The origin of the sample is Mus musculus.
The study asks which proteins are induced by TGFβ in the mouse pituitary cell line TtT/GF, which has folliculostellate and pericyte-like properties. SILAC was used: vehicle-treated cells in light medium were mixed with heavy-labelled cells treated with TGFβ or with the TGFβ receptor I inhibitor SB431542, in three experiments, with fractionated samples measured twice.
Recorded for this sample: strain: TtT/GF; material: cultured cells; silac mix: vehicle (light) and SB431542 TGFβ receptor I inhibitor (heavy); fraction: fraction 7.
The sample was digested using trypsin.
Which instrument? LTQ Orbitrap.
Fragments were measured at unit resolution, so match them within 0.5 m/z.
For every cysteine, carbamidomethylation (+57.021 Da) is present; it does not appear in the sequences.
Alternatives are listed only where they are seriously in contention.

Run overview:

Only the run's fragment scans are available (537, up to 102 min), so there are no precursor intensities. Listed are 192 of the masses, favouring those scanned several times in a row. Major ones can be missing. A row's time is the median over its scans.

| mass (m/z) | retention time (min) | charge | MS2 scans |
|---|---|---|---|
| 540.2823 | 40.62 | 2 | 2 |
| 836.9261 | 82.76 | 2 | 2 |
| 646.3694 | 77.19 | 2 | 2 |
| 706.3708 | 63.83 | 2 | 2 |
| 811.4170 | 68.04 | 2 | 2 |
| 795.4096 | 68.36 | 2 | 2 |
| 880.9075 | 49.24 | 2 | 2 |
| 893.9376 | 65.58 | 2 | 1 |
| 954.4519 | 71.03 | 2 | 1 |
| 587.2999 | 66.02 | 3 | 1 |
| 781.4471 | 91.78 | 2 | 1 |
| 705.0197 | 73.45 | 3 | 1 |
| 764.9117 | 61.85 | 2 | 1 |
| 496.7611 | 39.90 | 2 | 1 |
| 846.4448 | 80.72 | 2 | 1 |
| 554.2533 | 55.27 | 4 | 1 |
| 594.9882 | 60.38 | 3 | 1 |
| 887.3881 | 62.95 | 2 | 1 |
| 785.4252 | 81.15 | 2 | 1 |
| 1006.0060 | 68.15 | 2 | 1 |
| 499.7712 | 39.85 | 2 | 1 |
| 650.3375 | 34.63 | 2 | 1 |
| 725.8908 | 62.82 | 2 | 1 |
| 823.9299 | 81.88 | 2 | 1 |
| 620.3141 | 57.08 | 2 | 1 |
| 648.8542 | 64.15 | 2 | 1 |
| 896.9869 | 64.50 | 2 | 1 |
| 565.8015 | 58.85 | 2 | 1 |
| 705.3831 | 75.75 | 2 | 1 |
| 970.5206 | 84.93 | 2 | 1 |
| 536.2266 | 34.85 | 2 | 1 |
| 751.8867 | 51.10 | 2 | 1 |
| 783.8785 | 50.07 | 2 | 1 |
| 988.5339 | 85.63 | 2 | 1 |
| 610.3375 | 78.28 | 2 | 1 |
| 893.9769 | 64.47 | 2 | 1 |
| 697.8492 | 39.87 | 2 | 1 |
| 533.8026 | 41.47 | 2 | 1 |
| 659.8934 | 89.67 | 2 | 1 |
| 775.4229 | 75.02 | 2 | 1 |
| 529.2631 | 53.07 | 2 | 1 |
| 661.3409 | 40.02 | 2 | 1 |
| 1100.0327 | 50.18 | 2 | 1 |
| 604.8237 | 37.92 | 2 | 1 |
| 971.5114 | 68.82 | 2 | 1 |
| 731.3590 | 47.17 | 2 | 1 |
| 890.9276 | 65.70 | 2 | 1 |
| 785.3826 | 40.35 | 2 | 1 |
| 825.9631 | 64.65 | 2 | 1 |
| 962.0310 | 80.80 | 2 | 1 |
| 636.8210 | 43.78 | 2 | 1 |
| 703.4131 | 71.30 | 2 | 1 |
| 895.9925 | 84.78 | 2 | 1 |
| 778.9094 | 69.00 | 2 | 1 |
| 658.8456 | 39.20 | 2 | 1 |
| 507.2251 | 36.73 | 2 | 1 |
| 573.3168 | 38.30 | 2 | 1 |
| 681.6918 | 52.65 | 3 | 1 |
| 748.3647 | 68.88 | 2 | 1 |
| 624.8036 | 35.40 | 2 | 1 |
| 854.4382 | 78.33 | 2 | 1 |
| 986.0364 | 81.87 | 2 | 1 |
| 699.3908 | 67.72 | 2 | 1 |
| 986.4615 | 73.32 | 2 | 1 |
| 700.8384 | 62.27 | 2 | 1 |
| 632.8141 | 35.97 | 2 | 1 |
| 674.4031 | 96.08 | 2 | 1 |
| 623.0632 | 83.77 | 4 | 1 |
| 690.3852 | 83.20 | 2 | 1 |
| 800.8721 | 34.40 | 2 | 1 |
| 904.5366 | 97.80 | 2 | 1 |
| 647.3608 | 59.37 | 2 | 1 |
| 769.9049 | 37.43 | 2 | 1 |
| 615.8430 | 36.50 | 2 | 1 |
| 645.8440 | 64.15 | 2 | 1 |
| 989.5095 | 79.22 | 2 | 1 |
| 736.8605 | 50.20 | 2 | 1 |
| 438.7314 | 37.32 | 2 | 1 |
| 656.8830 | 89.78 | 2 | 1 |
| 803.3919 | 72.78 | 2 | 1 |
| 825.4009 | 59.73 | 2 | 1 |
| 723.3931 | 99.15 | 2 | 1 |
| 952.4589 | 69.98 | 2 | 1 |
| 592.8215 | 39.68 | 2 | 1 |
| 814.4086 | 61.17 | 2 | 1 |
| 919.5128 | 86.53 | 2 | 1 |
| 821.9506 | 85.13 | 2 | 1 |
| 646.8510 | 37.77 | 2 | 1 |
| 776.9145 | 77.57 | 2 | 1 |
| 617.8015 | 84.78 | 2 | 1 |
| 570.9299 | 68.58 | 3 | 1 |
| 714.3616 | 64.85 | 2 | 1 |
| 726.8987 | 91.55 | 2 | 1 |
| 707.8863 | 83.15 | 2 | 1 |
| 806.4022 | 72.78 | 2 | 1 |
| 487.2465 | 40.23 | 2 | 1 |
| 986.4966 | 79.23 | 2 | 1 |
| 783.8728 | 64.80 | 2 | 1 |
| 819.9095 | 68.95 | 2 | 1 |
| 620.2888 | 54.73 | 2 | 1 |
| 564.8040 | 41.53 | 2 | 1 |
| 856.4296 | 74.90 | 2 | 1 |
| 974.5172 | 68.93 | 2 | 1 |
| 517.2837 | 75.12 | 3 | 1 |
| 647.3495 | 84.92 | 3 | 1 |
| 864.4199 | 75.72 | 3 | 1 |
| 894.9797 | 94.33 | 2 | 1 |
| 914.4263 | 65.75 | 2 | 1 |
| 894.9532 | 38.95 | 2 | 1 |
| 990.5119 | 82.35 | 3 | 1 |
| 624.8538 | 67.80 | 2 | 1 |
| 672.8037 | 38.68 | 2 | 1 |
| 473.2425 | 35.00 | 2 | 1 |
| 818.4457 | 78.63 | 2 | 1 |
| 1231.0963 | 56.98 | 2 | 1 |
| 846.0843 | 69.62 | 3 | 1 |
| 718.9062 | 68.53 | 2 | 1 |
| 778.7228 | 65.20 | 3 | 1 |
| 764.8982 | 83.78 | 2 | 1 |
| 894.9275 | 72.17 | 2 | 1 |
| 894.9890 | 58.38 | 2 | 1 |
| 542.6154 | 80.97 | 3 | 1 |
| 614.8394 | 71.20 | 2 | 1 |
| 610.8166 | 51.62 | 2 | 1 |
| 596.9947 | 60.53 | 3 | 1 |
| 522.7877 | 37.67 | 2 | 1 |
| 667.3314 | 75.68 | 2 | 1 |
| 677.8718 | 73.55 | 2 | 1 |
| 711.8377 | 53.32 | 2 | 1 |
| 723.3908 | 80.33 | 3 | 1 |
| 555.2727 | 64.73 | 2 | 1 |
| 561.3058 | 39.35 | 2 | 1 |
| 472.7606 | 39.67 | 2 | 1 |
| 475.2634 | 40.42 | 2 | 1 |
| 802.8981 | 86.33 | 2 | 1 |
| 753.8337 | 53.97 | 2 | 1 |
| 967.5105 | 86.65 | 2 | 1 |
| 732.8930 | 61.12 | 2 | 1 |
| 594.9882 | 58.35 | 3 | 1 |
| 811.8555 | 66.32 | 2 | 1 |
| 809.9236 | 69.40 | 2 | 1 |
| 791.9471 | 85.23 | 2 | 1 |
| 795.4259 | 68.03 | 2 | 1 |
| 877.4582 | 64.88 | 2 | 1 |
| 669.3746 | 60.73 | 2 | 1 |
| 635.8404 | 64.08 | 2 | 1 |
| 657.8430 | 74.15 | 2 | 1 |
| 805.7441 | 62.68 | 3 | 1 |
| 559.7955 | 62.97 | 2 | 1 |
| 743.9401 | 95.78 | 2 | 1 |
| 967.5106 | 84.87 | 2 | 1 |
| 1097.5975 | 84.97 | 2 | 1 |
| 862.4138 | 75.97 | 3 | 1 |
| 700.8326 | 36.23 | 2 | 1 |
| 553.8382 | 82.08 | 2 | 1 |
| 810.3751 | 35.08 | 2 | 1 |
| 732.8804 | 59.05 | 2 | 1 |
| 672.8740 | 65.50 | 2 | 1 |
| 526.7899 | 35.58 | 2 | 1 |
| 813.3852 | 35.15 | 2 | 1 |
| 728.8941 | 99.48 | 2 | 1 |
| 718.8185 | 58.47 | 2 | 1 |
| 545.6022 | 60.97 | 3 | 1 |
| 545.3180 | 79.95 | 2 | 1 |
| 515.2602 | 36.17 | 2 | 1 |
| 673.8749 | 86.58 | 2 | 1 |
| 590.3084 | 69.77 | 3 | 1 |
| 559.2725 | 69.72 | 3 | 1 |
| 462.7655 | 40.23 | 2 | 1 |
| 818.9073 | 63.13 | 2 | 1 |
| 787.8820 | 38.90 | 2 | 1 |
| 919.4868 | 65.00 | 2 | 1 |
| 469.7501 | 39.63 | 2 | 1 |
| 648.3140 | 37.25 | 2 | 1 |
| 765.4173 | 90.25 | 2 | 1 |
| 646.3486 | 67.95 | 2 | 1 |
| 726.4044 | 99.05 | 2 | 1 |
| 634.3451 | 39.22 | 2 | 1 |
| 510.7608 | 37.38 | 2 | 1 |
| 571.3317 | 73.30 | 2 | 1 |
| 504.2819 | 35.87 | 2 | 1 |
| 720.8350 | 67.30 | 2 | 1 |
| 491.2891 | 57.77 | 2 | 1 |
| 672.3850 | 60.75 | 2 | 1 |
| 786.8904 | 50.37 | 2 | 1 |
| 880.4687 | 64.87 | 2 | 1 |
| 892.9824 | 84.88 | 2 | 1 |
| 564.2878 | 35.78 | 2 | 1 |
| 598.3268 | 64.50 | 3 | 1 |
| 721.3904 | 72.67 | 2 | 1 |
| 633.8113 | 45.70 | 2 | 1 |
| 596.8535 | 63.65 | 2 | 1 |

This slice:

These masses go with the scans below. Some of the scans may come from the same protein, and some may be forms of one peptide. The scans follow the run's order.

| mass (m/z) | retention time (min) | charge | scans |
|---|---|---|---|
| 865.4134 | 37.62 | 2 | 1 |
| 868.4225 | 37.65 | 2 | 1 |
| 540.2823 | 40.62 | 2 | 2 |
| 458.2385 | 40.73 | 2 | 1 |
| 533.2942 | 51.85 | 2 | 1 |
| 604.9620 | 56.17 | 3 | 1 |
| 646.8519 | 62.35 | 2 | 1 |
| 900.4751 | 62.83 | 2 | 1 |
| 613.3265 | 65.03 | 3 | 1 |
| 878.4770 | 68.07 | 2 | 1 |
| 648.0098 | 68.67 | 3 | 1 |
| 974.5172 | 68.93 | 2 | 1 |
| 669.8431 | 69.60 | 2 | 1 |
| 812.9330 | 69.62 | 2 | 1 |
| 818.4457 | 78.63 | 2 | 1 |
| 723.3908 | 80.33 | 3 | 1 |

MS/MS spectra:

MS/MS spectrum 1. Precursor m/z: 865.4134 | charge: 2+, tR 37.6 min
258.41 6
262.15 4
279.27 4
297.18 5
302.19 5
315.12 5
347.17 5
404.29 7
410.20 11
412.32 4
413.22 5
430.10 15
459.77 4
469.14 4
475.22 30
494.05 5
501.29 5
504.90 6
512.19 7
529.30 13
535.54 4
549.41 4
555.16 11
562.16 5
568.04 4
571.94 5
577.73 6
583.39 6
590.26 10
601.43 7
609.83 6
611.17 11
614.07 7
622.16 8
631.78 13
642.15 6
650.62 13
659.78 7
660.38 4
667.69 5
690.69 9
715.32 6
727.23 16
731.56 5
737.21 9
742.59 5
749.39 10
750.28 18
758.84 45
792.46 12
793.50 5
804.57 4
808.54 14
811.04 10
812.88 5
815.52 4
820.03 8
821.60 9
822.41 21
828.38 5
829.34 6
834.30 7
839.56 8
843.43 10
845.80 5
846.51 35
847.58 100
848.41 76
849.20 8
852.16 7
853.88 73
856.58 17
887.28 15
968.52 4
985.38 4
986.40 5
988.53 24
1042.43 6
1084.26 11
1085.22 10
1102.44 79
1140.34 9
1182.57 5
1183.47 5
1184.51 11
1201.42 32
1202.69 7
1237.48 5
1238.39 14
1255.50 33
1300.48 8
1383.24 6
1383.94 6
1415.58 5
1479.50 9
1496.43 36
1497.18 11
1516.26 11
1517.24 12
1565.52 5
Best hit: NVTDVVNTCHDAGISK
Match confidence: 0.99
Marked peaks:
y3 347.17
y4 404.29
y5 475.22
y6 590.26
y7 727.23
y8 887.28
y9 988.53
y10 1102.44
y11 1201.42
y11(2+) 601.43
y12 1300.48
y12(2+) 650.62
y13 1415.58
y14(2+) 758.84
y15(2+) 808.54
b3 315.12
b4 430.10
b5 529.30
b8 843.43
b10 1140.34
b11 1255.50
b14 1496.43
b15(2+) 792.46
y11-NH3 1184.51
b3-H2O 297.18
b4-NH3 413.22
b5-NH3 512.19
b6-NH3 611.17
b9-H2O 985.38
b9-NH3 986.40
b11-H2O 1237.48
b11-NH3 1238.39
b14-NH3 1479.50
b15-H2O 1565.52
a5 501.29
precursor-H2O(2+) 856.58

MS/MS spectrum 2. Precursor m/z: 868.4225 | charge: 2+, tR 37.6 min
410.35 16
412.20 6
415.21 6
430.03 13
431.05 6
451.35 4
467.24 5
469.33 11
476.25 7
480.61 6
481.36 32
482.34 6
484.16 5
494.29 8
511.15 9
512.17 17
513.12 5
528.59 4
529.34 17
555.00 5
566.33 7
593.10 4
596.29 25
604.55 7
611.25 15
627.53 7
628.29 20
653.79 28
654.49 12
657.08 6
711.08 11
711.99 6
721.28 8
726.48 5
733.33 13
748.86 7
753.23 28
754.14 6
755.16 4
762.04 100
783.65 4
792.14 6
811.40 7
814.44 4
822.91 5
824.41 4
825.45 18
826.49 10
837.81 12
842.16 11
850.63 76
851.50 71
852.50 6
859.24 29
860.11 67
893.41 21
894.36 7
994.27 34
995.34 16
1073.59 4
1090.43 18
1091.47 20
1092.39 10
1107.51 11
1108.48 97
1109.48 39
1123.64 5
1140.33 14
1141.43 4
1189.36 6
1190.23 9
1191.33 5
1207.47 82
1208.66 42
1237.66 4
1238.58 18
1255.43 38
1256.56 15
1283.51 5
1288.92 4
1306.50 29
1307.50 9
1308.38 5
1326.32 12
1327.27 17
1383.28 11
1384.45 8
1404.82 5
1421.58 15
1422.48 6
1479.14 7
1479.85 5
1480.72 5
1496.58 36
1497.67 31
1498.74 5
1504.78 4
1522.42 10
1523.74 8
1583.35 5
Relative to scan 1, the neutral mass is about 6.02 Da heavier. Shared peaks include scan 1's b4, b5, b10, b11 and b14. Moved by the same mass: scan 1's y4 to 410.35, y5 to 481.36, y6 to 596.29, y7 to 733.33, y8 to 893.41.
Best hit: NVTDVVNTCHDAGISK[+6.0201]
Match confidence: 0.99
Marked peaks:
y4 410.35
y5 481.36
y6 596.29
y7 733.33
y8 893.41
y9 994.27
y10 1108.48
y11 1207.47
y12 1306.50
y12(2+) 653.79
y13 1421.58
y14(2+) 762.04
y15(2+) 811.40
b4 430.03
b5 529.34
b6 628.29
b10 1140.33
b11 1255.43
b14 1496.58
y10-H2O 1090.43
y10-NH3 1091.47
b4-H2O 412.20
b5-H2O 511.15
b5-NH3 512.17
b6-NH3 611.25
precursor-H2O(2+) 859.24
y5 iso1 482.34
b5-NH3 iso1 513.12
y8 iso1 894.36
y9 iso1 995.34
y10-NH3 iso1 1092.39
y10 iso1 1109.48
b10 iso1 1141.43
y11 iso1 1208.66
b11 iso1 1256.56
y12 iso1 1307.50
y13 iso1 1422.48
b14 iso1 1497.67

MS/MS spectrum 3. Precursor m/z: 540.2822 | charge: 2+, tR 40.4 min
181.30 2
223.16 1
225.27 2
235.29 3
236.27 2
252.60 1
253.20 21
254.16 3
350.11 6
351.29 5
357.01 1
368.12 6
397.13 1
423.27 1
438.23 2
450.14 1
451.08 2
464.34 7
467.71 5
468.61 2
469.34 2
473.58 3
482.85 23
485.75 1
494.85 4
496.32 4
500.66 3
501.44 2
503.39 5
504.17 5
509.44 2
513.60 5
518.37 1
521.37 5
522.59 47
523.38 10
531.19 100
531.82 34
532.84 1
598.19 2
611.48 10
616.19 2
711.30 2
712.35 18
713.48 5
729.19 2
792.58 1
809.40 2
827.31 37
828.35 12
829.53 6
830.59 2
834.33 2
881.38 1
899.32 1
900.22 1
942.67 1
Best hit: DHDTFLAVR[+6.0201]
Match confidence: 0.99
Marked peaks:
y1 181.30
y4 464.34
y5 611.48
y6 712.35
y7 827.31
y8(2+) 482.85
b2 253.20
b3 368.12
b4 469.34
b6 729.19
y7-H2O 809.40
b3-H2O 350.11
b5-H2O 598.19
precursor-H2O(2+) 531.19
y6 iso1 713.48
y7 iso1 828.35

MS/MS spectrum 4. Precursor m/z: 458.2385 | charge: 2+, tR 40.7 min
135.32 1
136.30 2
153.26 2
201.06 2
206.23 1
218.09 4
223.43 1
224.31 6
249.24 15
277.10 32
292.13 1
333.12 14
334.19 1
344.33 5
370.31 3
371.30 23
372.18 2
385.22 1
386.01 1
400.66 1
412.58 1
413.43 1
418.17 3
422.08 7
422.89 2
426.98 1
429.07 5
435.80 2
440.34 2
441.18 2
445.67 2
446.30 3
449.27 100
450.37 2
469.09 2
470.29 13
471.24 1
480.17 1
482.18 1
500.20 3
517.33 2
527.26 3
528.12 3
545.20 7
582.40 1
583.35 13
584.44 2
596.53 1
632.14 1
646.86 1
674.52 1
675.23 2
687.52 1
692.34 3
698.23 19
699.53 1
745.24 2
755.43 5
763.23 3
Best hit: CGDLVFAK[+6.0201]
Match confidence: 0.99
Marked peaks:
y1 153.26
y2 224.31
y3 371.30
y4 470.29
y5 583.35
y6 698.23
y7 755.43
b2 218.09
b3 333.12
b4 446.30
b5 545.20
b6 692.34
b7 763.23
b5-H2O 527.26
b7-H2O 745.24
a4 418.17
precursor-H2O(2+) 449.27
y3 iso1 372.18
y4 iso1 471.24
y5 iso1 584.44

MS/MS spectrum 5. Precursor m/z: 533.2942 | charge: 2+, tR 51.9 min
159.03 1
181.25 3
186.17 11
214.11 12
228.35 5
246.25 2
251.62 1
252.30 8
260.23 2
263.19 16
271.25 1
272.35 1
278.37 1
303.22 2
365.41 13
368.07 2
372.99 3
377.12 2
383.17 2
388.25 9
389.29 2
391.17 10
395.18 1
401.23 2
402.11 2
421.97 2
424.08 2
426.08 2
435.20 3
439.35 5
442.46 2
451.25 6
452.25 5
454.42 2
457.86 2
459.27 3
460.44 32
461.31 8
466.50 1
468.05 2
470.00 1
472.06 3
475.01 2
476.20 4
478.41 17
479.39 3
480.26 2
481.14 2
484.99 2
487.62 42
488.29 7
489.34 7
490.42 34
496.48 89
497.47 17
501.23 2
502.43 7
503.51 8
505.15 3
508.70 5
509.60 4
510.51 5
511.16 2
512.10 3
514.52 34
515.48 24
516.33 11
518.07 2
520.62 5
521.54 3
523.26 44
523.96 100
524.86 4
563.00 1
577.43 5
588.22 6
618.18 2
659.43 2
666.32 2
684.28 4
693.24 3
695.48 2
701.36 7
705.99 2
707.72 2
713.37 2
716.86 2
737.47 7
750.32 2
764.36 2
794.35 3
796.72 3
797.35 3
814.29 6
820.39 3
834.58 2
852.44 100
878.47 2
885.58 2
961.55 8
Best hit: NVDCVLLAR[+6.0201]
Match confidence: 0.99
Marked peaks:
y1 181.25
y2 252.30
y3 365.41
y4 478.41
y5 577.43
y6 737.47
y7 852.44
b2 214.11
b5 588.22
b6 701.36
b8 885.58
b6-NH3 684.28
b7-NH3 797.35
a2 186.17
precursor-H2O(2+) 523.96
y4 iso1 479.39

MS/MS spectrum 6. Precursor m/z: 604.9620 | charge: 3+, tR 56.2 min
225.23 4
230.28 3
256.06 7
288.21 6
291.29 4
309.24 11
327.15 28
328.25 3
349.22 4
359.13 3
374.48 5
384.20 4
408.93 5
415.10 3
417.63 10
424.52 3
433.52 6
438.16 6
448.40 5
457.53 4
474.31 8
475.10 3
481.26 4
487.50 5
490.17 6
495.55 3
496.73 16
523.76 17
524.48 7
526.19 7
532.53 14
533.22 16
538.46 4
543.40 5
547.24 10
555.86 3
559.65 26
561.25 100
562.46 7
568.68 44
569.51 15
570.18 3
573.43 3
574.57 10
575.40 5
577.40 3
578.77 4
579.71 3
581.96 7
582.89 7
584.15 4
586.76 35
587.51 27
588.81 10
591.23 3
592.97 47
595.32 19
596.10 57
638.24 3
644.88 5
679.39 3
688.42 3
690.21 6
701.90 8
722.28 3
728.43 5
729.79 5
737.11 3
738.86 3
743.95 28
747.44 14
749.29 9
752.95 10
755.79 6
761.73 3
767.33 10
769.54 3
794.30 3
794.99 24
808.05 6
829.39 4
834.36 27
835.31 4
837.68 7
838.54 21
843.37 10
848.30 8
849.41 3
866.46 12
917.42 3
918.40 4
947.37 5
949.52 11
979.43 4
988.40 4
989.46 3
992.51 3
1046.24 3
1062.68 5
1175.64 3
Best hit: HSWNLEVLSGDHEQR[+6.0201]
Match confidence: 0.99
Marked peaks:
y2 309.24
y6 747.44
y7 834.36
y7(2+) 417.63
y8(2+) 474.31
y9(2+) 523.76
y10 1175.64
y11(2+) 644.88
y12(2+) 701.90
y13(2+) 794.99
y14(2+) 838.54
y14(3+) 559.65
b2 225.23
b5 638.24
b6 767.33
b7 866.46
b12(2+) 688.42
b13(2+) 752.95
b6-H2O 749.29
b13-H2O(2+) 743.95
y7 iso1 835.31

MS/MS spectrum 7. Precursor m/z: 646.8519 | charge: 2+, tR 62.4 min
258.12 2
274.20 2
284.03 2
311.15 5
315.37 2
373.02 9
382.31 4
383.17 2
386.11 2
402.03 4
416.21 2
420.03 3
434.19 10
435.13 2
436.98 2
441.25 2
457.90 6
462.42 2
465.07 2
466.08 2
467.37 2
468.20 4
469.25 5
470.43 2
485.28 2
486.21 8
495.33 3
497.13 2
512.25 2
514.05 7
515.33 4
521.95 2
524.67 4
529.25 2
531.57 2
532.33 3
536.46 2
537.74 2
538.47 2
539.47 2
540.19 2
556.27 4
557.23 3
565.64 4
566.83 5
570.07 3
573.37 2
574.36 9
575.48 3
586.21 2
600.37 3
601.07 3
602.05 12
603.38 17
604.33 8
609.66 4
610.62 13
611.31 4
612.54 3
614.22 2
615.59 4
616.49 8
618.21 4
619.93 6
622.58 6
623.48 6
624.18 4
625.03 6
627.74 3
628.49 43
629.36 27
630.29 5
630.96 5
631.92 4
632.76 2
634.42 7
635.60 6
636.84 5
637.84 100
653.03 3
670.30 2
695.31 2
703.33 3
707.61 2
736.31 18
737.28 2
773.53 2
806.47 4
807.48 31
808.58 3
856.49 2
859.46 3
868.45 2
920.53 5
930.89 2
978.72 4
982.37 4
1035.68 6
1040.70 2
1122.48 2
Best hit: CPDIAIQLAGTK[+6.0201]
Match confidence: 0.99
Marked peaks:
y3 311.15
y4 382.31
y5 495.33
y7 736.31
y8 807.48
y9 920.53
y10 1035.68
b3 373.02
b4 486.21
b9 982.37
b4-H2O 468.20
b11-H2O 1122.48
precursor-H2O(2+) 637.84
y7 iso1 737.28
y8 iso1 808.58

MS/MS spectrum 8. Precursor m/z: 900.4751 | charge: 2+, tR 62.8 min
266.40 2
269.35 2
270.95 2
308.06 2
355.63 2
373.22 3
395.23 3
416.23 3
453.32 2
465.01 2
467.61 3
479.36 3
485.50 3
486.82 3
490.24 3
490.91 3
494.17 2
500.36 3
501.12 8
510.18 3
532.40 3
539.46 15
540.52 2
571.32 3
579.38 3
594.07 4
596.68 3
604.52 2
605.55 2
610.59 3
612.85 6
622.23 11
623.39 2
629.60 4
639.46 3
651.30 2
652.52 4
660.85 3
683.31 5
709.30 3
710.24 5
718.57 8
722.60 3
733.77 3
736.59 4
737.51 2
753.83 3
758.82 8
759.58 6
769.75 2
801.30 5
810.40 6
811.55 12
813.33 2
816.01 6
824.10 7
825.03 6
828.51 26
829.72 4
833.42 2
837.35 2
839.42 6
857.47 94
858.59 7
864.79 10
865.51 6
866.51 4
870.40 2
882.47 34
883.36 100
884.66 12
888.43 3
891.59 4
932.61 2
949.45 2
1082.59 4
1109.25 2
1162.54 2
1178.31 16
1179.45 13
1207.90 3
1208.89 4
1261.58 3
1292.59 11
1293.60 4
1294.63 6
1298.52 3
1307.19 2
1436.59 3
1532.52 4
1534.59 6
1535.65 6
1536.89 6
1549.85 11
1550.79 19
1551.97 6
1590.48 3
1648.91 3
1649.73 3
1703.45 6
Best hit: HIGSINPNCDVVEVIK[+6.0201]
Match confidence: 0.90
Marked peaks:
y4 494.17
y10 1178.31
y11 1292.59
y14 1549.85
b3 308.06
b4 395.23
b6 622.23
b8 833.42
b14 1534.59
y8-H2O 949.45
b5-H2O 490.24
b6 iso1 623.39
y10 iso1 1179.45
y11 iso1 1293.60
b14 iso1 1535.65

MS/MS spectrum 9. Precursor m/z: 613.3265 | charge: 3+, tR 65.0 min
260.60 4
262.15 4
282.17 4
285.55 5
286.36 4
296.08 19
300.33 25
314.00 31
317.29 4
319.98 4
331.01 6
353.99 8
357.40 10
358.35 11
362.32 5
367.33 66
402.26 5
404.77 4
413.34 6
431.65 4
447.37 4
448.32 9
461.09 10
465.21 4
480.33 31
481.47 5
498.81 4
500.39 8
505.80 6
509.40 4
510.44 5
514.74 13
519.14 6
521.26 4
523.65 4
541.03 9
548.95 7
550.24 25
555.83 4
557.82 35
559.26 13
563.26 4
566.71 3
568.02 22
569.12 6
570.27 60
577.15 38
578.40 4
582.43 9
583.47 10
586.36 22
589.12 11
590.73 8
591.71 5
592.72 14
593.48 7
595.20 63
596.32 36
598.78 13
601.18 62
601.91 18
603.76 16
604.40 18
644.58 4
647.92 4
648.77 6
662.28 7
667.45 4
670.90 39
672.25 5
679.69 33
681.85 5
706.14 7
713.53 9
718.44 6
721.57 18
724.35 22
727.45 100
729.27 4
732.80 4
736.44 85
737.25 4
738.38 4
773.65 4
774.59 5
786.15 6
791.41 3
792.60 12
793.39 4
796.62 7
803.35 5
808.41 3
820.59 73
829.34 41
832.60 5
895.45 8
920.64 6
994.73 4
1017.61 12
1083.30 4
Best hit: HEIEGTGPPQAQLLWR[+6.0201]
Match confidence: 0.99
Marked peaks:
y2 367.33
y3 480.33
y5 721.57
y6 792.60
y7 920.64
y7(2+) 461.09
y8 1017.61
y9(2+) 557.82
y10(2+) 586.36
b6 667.45
b7 724.35
b11(2+) 559.26
b13(2+) 679.69
b14(2+) 736.44
b15(2+) 829.34
b13-H2O(2+) 670.90
b14-H2O(2+) 727.45
b15-H2O(2+) 820.59
y3 iso1 481.47

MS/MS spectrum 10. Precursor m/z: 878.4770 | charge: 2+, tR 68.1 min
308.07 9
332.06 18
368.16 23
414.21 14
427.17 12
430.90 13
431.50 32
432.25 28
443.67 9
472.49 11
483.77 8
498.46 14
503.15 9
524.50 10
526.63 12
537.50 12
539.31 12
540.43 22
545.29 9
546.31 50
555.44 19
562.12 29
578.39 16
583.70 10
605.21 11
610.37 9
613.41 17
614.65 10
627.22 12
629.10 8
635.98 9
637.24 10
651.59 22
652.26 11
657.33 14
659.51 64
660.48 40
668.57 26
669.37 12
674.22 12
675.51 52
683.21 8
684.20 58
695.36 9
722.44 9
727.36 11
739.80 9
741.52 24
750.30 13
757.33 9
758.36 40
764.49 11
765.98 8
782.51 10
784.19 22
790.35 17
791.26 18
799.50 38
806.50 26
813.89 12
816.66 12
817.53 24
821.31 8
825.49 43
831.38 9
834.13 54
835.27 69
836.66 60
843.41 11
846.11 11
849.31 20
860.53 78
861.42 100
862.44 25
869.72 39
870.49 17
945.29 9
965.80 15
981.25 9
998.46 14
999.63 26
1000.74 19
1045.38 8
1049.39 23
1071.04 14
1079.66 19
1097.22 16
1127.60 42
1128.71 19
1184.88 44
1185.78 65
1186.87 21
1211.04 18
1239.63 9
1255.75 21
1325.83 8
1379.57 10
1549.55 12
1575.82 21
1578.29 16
Best hit: SAVDQAGGAQIVIDHLR[+6.0201]
Match confidence: 0.99
Marked peaks:
y3 431.50
y4 546.31
y5 659.51
y6 758.36
y8 999.63
y10 1127.60
y11 1184.88
y12 1255.75
y15(2+) 799.50
y16(2+) 835.27
b9 757.33
b11 998.46
b14 1325.83
b16 1575.82
b12-H2O 1079.66
precursor-H2O(2+) 869.72
y8 iso1 1000.74
y10 iso1 1128.71

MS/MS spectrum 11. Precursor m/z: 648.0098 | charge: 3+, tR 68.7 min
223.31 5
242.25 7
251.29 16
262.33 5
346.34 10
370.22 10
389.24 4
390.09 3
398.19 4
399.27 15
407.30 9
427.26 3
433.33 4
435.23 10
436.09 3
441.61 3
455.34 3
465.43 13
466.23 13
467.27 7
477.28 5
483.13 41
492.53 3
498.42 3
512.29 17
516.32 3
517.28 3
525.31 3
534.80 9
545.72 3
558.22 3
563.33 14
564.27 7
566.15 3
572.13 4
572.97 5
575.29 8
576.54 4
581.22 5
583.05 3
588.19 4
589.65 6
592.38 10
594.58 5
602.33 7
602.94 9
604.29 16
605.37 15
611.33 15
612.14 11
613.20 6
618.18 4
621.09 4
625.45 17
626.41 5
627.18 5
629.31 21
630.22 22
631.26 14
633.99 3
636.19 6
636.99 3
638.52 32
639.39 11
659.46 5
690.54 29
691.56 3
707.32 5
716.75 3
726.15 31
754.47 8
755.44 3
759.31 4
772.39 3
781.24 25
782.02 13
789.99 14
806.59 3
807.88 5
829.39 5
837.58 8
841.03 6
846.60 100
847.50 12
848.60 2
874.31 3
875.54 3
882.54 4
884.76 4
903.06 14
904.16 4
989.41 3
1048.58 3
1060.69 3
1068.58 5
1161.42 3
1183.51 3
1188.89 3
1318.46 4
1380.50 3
Best hit: HLLQAPVDDAQEILHSR
Match confidence: 0.99
Marked peaks:
y2 262.33
y3 399.27
y4 512.29
y5 625.45
y6 754.47
y7 882.54
y8(2+) 477.28
y9 1068.58
y9(2+) 534.80
y10 1183.51
y10(2+) 592.38
y12(2+) 690.54
y13(2+) 726.15
y14(2+) 789.99
y15(2+) 846.60
y16(2+) 903.06
b2 251.29
b5 563.33
b9 989.41
b10 1060.69
b12(2+) 659.46
b15(2+) 841.03
b3-H2O 346.34
a2 223.31
b5 iso1 564.27
y5 iso1 626.41
y6 iso1 755.44

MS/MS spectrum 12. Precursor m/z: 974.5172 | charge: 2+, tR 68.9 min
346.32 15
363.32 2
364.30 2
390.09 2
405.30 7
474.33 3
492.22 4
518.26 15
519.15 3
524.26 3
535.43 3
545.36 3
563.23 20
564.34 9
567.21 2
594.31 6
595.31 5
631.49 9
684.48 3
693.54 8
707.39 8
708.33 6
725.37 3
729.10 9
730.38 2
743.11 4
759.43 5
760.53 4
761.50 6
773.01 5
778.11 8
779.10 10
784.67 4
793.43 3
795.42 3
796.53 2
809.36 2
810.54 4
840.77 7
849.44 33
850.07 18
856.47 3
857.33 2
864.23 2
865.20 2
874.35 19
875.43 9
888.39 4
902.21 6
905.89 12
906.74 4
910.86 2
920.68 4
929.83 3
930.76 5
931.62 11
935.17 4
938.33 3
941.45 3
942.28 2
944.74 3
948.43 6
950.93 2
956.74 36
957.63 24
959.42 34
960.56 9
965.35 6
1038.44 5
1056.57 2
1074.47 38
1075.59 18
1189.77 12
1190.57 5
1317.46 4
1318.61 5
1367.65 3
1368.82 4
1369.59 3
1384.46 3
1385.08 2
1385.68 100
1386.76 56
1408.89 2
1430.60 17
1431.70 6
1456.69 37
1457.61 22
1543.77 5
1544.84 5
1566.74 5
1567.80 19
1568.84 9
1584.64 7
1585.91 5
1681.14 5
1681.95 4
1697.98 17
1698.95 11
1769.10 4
Compared with scan 11, this peptide measures about 6.01 Da heavier. The peaks in common include scan 11's b5. Shifted by that mass: that scan's y3 to 405.30, y4 to 518.26, y5 to 631.49, y7 to 888.39, y9 to 1074.47.
Best hit: HLLQAPVDDAQEILHSR[+6.0201]
Match confidence: 0.99
Marked peaks:
y3 405.30
y4 518.26
y5 631.49
y7 888.39
y8 959.42
y9 1074.47
y12 1385.68
y13 1456.69
y13(2+) 729.10
y14 1584.64
y15 1697.98
y15(2+) 849.44
y16(2+) 905.89
b4 492.22
b5 563.23
b7 759.43
b8 874.35
b13 1430.60
b14 1543.77
y8-H2O 941.45
y9-H2O 1056.57
y12-H2O 1367.65
y14-H2O 1566.74
y14-NH3 1567.80
b4-H2O 474.33
b5-H2O 545.36
b8-H2O 856.47
y4 iso1 519.15
b5 iso1 564.34
b8 iso1 875.43
y8-H2O iso1 942.28
y8 iso1 960.56
y9 iso1 1075.59
y12 iso1 1386.76
b13 iso1 1431.70
y13 iso1 1457.61
b14 iso1 1544.84
y14-NH3 iso1 1568.84
y15 iso1 1698.95

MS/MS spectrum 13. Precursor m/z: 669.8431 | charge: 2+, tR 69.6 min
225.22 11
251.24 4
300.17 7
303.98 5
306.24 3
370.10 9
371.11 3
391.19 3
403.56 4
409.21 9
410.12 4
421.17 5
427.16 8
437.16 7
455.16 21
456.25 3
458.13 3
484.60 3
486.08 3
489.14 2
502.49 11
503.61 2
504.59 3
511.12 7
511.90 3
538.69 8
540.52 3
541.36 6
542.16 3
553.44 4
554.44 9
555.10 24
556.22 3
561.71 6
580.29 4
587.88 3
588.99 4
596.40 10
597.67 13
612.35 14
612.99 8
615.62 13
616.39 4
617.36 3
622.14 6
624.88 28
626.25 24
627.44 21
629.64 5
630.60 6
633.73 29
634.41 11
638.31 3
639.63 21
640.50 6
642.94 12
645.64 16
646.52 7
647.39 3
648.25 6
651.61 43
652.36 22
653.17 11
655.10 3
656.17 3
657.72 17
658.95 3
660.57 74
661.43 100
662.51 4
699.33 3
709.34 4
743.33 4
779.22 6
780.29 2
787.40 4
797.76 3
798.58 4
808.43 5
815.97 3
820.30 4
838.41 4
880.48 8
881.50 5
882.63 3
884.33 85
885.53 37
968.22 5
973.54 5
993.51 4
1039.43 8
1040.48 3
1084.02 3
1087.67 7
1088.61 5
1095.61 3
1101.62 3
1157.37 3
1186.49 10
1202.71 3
Best hit: DDSHPFVGLAFK[+6.0201]
Match confidence: 0.99
Marked peaks:
y5 541.36
y7 787.40
y8 884.33
y10(2+) 555.10
y11(2+) 612.35
b4 455.16
b6 699.33
b10 1039.43
b11 1186.49
b4-H2O 437.16
a4 427.16
precursor-H2O(2+) 660.57
b4 iso1 456.25
y5 iso1 542.16
b10 iso1 1040.48

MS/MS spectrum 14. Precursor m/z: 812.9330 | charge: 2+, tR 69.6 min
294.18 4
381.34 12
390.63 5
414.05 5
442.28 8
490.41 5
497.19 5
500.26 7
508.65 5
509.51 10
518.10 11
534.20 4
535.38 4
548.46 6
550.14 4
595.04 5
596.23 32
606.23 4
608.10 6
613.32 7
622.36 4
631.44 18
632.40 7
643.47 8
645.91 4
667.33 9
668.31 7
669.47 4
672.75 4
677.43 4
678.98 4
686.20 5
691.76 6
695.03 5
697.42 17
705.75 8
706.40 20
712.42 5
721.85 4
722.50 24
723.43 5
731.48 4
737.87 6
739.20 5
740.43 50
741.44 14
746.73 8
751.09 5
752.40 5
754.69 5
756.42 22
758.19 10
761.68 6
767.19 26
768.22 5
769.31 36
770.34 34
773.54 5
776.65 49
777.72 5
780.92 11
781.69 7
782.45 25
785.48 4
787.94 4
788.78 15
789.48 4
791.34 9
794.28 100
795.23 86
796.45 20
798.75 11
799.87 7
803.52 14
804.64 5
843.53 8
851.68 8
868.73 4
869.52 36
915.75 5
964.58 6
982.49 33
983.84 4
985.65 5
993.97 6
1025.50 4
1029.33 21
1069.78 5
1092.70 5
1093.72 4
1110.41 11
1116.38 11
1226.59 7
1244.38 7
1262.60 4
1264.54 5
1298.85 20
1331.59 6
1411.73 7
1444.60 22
Best hit: NVLSTQLSDASQSLR[+6.0201]
Match confidence: 0.99
Marked peaks:
y2 294.18
y3 381.34
y4 509.51
y5 596.23
y6 667.33
y7 782.45
y8 869.52
y9 982.49
y10 1110.41
y12 1298.85
y13 1411.73
y13(2+) 706.40
b6 643.47
b7 756.42
b8 843.53
b10 1029.33
b11 1116.38
b13 1331.59
b14 1444.60
y9-H2O 964.58
y13-H2O(2+) 697.42
b5-H2O 497.19
b12-H2O 1226.59

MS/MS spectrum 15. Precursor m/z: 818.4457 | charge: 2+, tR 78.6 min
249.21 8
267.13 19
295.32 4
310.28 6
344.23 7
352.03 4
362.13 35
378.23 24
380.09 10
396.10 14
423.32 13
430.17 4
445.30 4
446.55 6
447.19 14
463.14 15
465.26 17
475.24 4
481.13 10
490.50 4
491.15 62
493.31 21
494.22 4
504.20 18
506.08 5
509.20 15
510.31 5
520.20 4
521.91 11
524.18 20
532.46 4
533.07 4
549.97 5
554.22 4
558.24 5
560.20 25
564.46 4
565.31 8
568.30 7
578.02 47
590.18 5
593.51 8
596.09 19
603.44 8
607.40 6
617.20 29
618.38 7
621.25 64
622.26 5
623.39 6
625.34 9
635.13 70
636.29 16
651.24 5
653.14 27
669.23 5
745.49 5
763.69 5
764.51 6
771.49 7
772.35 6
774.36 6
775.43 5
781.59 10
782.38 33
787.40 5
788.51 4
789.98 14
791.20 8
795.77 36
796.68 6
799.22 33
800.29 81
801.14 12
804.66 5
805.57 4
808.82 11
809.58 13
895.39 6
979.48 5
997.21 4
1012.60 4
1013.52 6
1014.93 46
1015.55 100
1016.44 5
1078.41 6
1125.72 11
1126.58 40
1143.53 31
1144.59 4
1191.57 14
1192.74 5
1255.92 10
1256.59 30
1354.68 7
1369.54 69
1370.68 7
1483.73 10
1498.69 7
Best hit: HELLQPFNVLYEK[+6.0201]
Match confidence: 0.99
Marked peaks:
y3 445.30
y4 558.24
y6 771.49
y8 1015.55
y9 1143.53
y10 1256.59
y11 1369.54
y12 1498.69
b2 267.13
b3 380.09
b4 493.31
b5 621.25
b8 979.48
b9 1078.41
b10 1191.57
b11 1354.68
b12 1483.73
b2-H2O 249.21
b3-H2O 362.13
b4-H2O 475.24
b5-H2O 603.44
a3 352.03
a4 465.26
precursor-H2O(2+) 809.58
b4 iso1 494.22
b5 iso1 622.26
y8 iso1 1016.44
y9 iso1 1144.59
b10 iso1 1192.74
y11 iso1 1370.68

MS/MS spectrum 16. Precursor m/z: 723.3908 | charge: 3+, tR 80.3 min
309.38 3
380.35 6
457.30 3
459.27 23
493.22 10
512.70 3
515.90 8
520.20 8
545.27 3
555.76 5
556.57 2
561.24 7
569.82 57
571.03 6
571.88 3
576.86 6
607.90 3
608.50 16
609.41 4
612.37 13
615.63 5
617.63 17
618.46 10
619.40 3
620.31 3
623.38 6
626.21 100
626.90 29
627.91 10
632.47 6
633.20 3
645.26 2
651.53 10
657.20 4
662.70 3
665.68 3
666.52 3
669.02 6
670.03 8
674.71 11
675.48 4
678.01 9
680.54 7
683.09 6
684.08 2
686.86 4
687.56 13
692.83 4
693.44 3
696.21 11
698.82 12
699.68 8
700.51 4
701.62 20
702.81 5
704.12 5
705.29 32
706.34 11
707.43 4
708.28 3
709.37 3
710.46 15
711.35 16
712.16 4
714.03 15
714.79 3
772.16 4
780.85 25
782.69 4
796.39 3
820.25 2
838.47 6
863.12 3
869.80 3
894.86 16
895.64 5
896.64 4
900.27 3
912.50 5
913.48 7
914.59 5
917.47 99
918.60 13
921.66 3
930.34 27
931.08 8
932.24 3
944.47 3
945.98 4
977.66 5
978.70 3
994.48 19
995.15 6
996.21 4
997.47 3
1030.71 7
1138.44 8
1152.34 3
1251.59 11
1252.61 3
Best hit: NYPEGHQAAAVLPVLDLAQR[+6.0201]
Match confidence: 0.99
Marked peaks:
y4 493.22
y5 608.50
y8 917.47
y8(2+) 459.27
y9 1030.71
b5 561.24
b10(2+) 520.20
b11 1138.44
b11(2+) 569.82
b12 1251.59
b12(2+) 626.21
b13(2+) 674.71
b15(2+) 780.85
b17(2+) 894.86
b18(2+) 930.34
b19(2+) 994.48
y5 iso1 609.41
y8 iso1 918.60
b12 iso1 1252.61

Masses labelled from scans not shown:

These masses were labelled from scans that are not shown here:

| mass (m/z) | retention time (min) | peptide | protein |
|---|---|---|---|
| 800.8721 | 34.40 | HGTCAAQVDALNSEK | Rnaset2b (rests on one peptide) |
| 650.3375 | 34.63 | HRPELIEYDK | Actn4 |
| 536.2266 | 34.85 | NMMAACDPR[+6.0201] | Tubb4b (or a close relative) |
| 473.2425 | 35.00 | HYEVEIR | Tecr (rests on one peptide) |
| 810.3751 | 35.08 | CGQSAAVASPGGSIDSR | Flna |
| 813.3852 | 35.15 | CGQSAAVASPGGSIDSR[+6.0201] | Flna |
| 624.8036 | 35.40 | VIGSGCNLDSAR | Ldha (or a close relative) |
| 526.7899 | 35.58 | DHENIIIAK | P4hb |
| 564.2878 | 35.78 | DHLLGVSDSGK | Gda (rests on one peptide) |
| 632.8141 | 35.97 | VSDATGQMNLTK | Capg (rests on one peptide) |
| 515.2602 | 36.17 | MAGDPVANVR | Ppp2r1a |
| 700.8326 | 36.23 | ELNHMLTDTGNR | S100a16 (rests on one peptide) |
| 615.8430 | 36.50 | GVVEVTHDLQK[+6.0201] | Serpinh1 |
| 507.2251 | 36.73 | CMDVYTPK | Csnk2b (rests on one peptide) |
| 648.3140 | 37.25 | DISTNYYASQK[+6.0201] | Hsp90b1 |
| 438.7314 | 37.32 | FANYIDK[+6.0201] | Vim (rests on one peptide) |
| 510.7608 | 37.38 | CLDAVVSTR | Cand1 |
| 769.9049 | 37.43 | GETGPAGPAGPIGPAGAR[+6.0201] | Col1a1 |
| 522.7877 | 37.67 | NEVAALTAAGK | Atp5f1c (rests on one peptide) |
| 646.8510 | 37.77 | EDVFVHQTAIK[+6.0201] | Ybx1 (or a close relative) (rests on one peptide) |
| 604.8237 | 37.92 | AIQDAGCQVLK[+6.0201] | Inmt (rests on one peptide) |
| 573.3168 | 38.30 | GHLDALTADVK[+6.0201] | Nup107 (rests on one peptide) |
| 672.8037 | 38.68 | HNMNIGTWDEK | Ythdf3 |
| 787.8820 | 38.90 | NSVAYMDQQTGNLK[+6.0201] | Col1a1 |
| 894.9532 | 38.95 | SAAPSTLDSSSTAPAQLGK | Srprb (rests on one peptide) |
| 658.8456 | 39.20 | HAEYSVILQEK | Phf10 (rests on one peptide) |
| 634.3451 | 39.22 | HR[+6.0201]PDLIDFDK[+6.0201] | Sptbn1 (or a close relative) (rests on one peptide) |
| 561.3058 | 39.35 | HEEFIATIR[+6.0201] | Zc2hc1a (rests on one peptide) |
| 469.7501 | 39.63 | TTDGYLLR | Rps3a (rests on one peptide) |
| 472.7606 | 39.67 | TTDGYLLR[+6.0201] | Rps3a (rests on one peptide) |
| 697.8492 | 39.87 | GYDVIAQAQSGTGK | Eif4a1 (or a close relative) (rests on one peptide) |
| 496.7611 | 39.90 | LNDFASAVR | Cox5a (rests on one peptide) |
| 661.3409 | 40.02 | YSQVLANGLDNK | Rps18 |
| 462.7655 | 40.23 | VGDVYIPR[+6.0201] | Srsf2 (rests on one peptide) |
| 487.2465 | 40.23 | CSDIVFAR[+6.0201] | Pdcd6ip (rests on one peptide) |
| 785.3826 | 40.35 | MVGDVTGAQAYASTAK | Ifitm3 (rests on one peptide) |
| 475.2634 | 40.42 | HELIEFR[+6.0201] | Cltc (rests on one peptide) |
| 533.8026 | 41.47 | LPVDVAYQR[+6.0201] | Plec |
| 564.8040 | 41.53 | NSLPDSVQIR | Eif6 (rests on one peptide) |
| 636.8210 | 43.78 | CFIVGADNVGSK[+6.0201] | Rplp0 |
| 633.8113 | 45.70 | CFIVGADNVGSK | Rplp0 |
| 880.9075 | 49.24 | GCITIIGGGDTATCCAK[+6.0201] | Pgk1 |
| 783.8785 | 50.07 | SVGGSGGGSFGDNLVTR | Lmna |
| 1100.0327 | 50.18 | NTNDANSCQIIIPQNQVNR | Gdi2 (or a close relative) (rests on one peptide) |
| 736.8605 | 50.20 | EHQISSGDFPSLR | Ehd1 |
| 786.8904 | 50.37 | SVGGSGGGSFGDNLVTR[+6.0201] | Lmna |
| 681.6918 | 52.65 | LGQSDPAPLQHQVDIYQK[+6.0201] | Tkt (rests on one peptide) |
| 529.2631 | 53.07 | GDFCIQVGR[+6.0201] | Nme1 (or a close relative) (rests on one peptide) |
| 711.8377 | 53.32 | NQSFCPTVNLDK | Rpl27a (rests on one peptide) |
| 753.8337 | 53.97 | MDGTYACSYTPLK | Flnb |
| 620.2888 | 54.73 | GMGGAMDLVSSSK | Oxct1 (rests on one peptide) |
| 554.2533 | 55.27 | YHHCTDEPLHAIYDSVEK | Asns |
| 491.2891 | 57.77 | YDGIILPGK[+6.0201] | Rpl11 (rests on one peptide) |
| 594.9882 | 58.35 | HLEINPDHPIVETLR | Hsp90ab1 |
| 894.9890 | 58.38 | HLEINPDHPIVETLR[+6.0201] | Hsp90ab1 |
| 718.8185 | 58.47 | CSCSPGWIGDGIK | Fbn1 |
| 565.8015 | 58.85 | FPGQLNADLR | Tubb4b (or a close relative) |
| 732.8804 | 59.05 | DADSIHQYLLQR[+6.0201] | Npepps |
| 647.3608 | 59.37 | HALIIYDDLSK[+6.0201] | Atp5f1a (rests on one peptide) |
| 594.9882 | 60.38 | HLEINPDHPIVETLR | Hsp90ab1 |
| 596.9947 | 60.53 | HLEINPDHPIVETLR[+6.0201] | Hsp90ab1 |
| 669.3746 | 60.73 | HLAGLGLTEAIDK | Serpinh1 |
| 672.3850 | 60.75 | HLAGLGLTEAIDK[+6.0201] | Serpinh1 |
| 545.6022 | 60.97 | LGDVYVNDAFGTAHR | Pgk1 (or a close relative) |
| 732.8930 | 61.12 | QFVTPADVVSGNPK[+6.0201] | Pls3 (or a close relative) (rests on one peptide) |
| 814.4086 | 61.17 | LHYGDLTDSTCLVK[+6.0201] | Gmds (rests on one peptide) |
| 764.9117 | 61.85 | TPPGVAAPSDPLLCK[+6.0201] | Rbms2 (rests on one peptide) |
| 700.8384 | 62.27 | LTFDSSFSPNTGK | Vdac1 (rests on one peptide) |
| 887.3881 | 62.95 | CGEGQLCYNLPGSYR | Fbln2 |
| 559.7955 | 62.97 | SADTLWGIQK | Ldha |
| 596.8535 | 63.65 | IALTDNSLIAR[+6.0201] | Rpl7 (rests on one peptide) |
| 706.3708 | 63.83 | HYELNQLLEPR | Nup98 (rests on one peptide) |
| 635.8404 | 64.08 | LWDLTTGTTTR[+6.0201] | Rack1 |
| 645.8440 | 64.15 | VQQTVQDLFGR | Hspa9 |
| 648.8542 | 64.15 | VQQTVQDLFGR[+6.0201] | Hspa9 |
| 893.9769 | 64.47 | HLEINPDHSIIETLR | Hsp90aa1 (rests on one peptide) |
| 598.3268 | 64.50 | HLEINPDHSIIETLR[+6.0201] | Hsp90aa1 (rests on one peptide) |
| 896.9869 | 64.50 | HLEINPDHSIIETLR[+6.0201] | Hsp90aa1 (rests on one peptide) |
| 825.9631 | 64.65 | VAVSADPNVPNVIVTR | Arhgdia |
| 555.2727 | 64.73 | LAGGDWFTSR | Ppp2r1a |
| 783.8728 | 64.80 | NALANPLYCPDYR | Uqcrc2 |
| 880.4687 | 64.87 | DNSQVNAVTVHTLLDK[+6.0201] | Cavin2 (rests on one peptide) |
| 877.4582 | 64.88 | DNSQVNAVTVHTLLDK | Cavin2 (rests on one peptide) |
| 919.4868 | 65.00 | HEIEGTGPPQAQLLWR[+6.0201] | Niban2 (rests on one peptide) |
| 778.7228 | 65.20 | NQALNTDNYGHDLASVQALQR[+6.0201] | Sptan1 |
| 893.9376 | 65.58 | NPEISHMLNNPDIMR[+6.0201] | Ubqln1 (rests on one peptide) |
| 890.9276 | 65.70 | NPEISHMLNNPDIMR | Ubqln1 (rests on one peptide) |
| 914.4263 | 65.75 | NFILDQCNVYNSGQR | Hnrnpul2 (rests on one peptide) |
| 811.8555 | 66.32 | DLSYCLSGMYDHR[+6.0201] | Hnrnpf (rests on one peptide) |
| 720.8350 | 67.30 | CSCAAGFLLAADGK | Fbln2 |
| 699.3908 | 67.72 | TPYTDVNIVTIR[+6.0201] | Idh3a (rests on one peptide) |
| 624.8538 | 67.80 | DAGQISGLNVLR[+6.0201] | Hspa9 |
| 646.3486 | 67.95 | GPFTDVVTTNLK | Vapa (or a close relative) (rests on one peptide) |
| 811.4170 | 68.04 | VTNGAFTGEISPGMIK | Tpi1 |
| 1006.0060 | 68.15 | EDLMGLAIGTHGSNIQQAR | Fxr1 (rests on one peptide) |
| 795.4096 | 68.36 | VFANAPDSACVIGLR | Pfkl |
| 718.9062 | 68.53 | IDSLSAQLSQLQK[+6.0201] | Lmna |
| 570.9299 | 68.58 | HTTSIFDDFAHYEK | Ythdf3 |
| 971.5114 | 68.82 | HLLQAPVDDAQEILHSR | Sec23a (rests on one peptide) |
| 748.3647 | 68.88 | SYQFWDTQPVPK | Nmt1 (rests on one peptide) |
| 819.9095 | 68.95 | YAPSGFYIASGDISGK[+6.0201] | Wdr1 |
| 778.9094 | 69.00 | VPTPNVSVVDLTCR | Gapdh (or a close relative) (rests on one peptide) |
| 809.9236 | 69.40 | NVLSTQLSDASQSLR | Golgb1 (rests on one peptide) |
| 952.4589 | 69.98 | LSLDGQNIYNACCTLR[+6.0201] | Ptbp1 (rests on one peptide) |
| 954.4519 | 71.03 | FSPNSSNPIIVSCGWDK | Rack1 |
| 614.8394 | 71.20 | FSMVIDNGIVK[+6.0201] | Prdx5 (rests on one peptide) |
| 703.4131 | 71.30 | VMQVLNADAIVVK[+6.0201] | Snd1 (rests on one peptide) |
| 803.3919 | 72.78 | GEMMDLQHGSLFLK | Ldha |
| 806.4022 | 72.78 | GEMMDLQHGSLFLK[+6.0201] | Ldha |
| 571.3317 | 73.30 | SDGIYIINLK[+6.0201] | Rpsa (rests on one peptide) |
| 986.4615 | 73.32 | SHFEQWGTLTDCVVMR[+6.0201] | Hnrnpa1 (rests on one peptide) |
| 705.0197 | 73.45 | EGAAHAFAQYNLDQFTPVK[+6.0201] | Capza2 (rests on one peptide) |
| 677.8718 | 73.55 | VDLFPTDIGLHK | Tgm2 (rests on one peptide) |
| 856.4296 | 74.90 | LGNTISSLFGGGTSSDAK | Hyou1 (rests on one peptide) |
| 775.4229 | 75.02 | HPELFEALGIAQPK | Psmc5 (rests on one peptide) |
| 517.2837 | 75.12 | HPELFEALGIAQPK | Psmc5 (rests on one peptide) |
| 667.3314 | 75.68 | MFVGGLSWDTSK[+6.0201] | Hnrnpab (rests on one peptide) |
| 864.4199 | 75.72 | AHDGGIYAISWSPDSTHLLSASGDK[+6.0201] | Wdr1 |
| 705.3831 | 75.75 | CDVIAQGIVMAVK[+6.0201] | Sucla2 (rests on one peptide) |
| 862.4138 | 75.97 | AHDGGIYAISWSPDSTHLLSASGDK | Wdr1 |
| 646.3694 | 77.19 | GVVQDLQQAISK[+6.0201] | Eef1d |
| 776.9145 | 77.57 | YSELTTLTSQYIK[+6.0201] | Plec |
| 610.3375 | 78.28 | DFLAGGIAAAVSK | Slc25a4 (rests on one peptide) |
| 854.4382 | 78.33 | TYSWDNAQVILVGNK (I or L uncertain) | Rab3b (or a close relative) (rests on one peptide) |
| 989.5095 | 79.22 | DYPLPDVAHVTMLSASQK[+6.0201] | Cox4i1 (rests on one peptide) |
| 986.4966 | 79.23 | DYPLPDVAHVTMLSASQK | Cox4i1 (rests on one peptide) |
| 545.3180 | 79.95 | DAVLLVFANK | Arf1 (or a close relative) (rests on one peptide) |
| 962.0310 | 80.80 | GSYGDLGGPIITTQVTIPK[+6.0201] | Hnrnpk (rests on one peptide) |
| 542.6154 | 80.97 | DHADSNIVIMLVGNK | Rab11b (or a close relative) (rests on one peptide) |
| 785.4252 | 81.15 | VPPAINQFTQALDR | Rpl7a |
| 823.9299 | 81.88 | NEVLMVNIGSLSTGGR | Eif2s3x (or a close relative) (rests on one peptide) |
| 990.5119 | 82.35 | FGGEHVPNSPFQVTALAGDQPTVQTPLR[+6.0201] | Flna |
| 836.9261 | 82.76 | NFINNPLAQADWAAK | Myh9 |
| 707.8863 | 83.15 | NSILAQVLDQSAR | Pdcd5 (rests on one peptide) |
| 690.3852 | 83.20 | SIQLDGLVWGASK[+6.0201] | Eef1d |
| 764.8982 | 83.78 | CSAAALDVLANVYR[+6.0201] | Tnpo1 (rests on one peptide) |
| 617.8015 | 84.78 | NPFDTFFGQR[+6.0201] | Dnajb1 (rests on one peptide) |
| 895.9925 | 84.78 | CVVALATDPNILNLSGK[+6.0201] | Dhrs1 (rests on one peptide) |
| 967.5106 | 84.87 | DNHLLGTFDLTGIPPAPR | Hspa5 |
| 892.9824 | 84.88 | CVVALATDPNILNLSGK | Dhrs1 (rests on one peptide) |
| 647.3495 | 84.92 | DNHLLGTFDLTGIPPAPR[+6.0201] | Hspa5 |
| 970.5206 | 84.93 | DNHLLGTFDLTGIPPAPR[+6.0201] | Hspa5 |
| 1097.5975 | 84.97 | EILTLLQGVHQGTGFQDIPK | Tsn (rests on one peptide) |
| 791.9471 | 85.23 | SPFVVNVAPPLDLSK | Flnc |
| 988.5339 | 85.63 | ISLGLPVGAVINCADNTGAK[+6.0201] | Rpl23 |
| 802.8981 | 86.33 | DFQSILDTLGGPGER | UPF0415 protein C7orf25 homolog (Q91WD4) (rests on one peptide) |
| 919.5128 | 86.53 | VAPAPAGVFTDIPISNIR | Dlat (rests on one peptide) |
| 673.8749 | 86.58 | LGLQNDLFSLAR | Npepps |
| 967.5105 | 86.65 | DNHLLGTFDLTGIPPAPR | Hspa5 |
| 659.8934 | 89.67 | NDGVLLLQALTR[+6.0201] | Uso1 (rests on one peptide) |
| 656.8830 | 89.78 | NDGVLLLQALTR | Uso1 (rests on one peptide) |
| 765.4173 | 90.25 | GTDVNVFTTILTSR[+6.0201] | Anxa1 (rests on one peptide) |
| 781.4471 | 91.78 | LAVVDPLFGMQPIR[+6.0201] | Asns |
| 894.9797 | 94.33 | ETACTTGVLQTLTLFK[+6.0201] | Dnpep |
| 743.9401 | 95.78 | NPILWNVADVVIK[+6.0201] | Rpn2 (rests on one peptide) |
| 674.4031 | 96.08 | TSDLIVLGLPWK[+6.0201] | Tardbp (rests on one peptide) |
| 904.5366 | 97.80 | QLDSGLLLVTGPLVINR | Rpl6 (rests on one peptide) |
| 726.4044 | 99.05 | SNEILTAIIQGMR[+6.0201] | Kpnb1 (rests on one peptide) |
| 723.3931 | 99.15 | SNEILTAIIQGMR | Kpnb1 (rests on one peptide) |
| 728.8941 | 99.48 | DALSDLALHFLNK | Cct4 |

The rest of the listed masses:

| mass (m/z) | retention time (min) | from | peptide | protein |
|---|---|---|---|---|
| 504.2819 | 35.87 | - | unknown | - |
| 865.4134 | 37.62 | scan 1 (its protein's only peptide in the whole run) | NVTDVVNTCHDAGISK | Rtcb (rests on one peptide) |
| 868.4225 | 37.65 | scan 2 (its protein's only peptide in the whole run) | NVTDVVNTCHDAGISK[+6.0201] | Rtcb (rests on one peptide) |
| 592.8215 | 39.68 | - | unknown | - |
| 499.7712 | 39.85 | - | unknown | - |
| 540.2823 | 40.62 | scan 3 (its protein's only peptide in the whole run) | DHDTFLAVR[+6.0201] | Lman2 (rests on one peptide) |
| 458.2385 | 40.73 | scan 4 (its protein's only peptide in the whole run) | CGDLVFAK[+6.0201] | Hdgf (rests on one peptide) |
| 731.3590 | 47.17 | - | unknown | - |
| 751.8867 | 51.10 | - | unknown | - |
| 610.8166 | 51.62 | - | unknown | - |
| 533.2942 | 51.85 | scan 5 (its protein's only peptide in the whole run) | NVDCVLLAR[+6.0201] | Mtap (rests on one peptide) |
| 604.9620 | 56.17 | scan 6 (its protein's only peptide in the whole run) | HSWNLEVLSGDHEQR[+6.0201] | Larp7 (rests on one peptide) |
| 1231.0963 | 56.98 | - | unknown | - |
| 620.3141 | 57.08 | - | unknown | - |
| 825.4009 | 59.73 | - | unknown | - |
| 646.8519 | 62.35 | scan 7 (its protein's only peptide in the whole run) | CPDIAIQLAGTK[+6.0201] | Gss (rests on one peptide) |
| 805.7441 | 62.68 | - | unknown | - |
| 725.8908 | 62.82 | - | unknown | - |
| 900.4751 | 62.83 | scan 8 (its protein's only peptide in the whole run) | HIGSINPNCDVVEVIK[+6.0201] | Pdk1 (rests on one peptide) |
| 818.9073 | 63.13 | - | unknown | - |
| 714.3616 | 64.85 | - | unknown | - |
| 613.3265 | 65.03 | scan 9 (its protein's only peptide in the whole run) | HEIEGTGPPQAQLLWR[+6.0201] | Niban2 (rests on one peptide) |
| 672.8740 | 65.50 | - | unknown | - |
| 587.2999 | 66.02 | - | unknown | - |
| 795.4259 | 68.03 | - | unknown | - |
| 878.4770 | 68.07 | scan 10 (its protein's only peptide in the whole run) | SAVDQAGGAQIVIDHLR[+6.0201] | Rap1gds1 (rests on one peptide) |
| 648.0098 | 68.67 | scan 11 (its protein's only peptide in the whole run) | HLLQAPVDDAQEILHSR | Sec23a (rests on one peptide) |
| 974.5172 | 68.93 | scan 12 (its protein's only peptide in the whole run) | HLLQAPVDDAQEILHSR[+6.0201] | Sec23a (rests on one peptide) |
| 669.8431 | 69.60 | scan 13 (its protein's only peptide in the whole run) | DDSHPFVGLAFK[+6.0201] | Gfm1 (rests on one peptide) |
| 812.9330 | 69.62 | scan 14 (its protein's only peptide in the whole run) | NVLSTQLSDASQSLR[+6.0201] | Golgb1 (rests on one peptide) |
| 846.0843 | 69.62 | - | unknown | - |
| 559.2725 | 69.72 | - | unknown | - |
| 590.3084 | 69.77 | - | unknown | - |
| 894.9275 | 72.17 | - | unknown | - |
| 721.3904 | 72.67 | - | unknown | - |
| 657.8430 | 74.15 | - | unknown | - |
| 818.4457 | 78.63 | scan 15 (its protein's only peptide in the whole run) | HELLQPFNVLYEK[+6.0201] | Pa2g4 (rests on one peptide) |
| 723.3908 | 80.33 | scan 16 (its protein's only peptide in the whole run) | NYPEGHQAAAVLPVLDLAQR[+6.0201] | Ndufv2 (rests on one peptide) |
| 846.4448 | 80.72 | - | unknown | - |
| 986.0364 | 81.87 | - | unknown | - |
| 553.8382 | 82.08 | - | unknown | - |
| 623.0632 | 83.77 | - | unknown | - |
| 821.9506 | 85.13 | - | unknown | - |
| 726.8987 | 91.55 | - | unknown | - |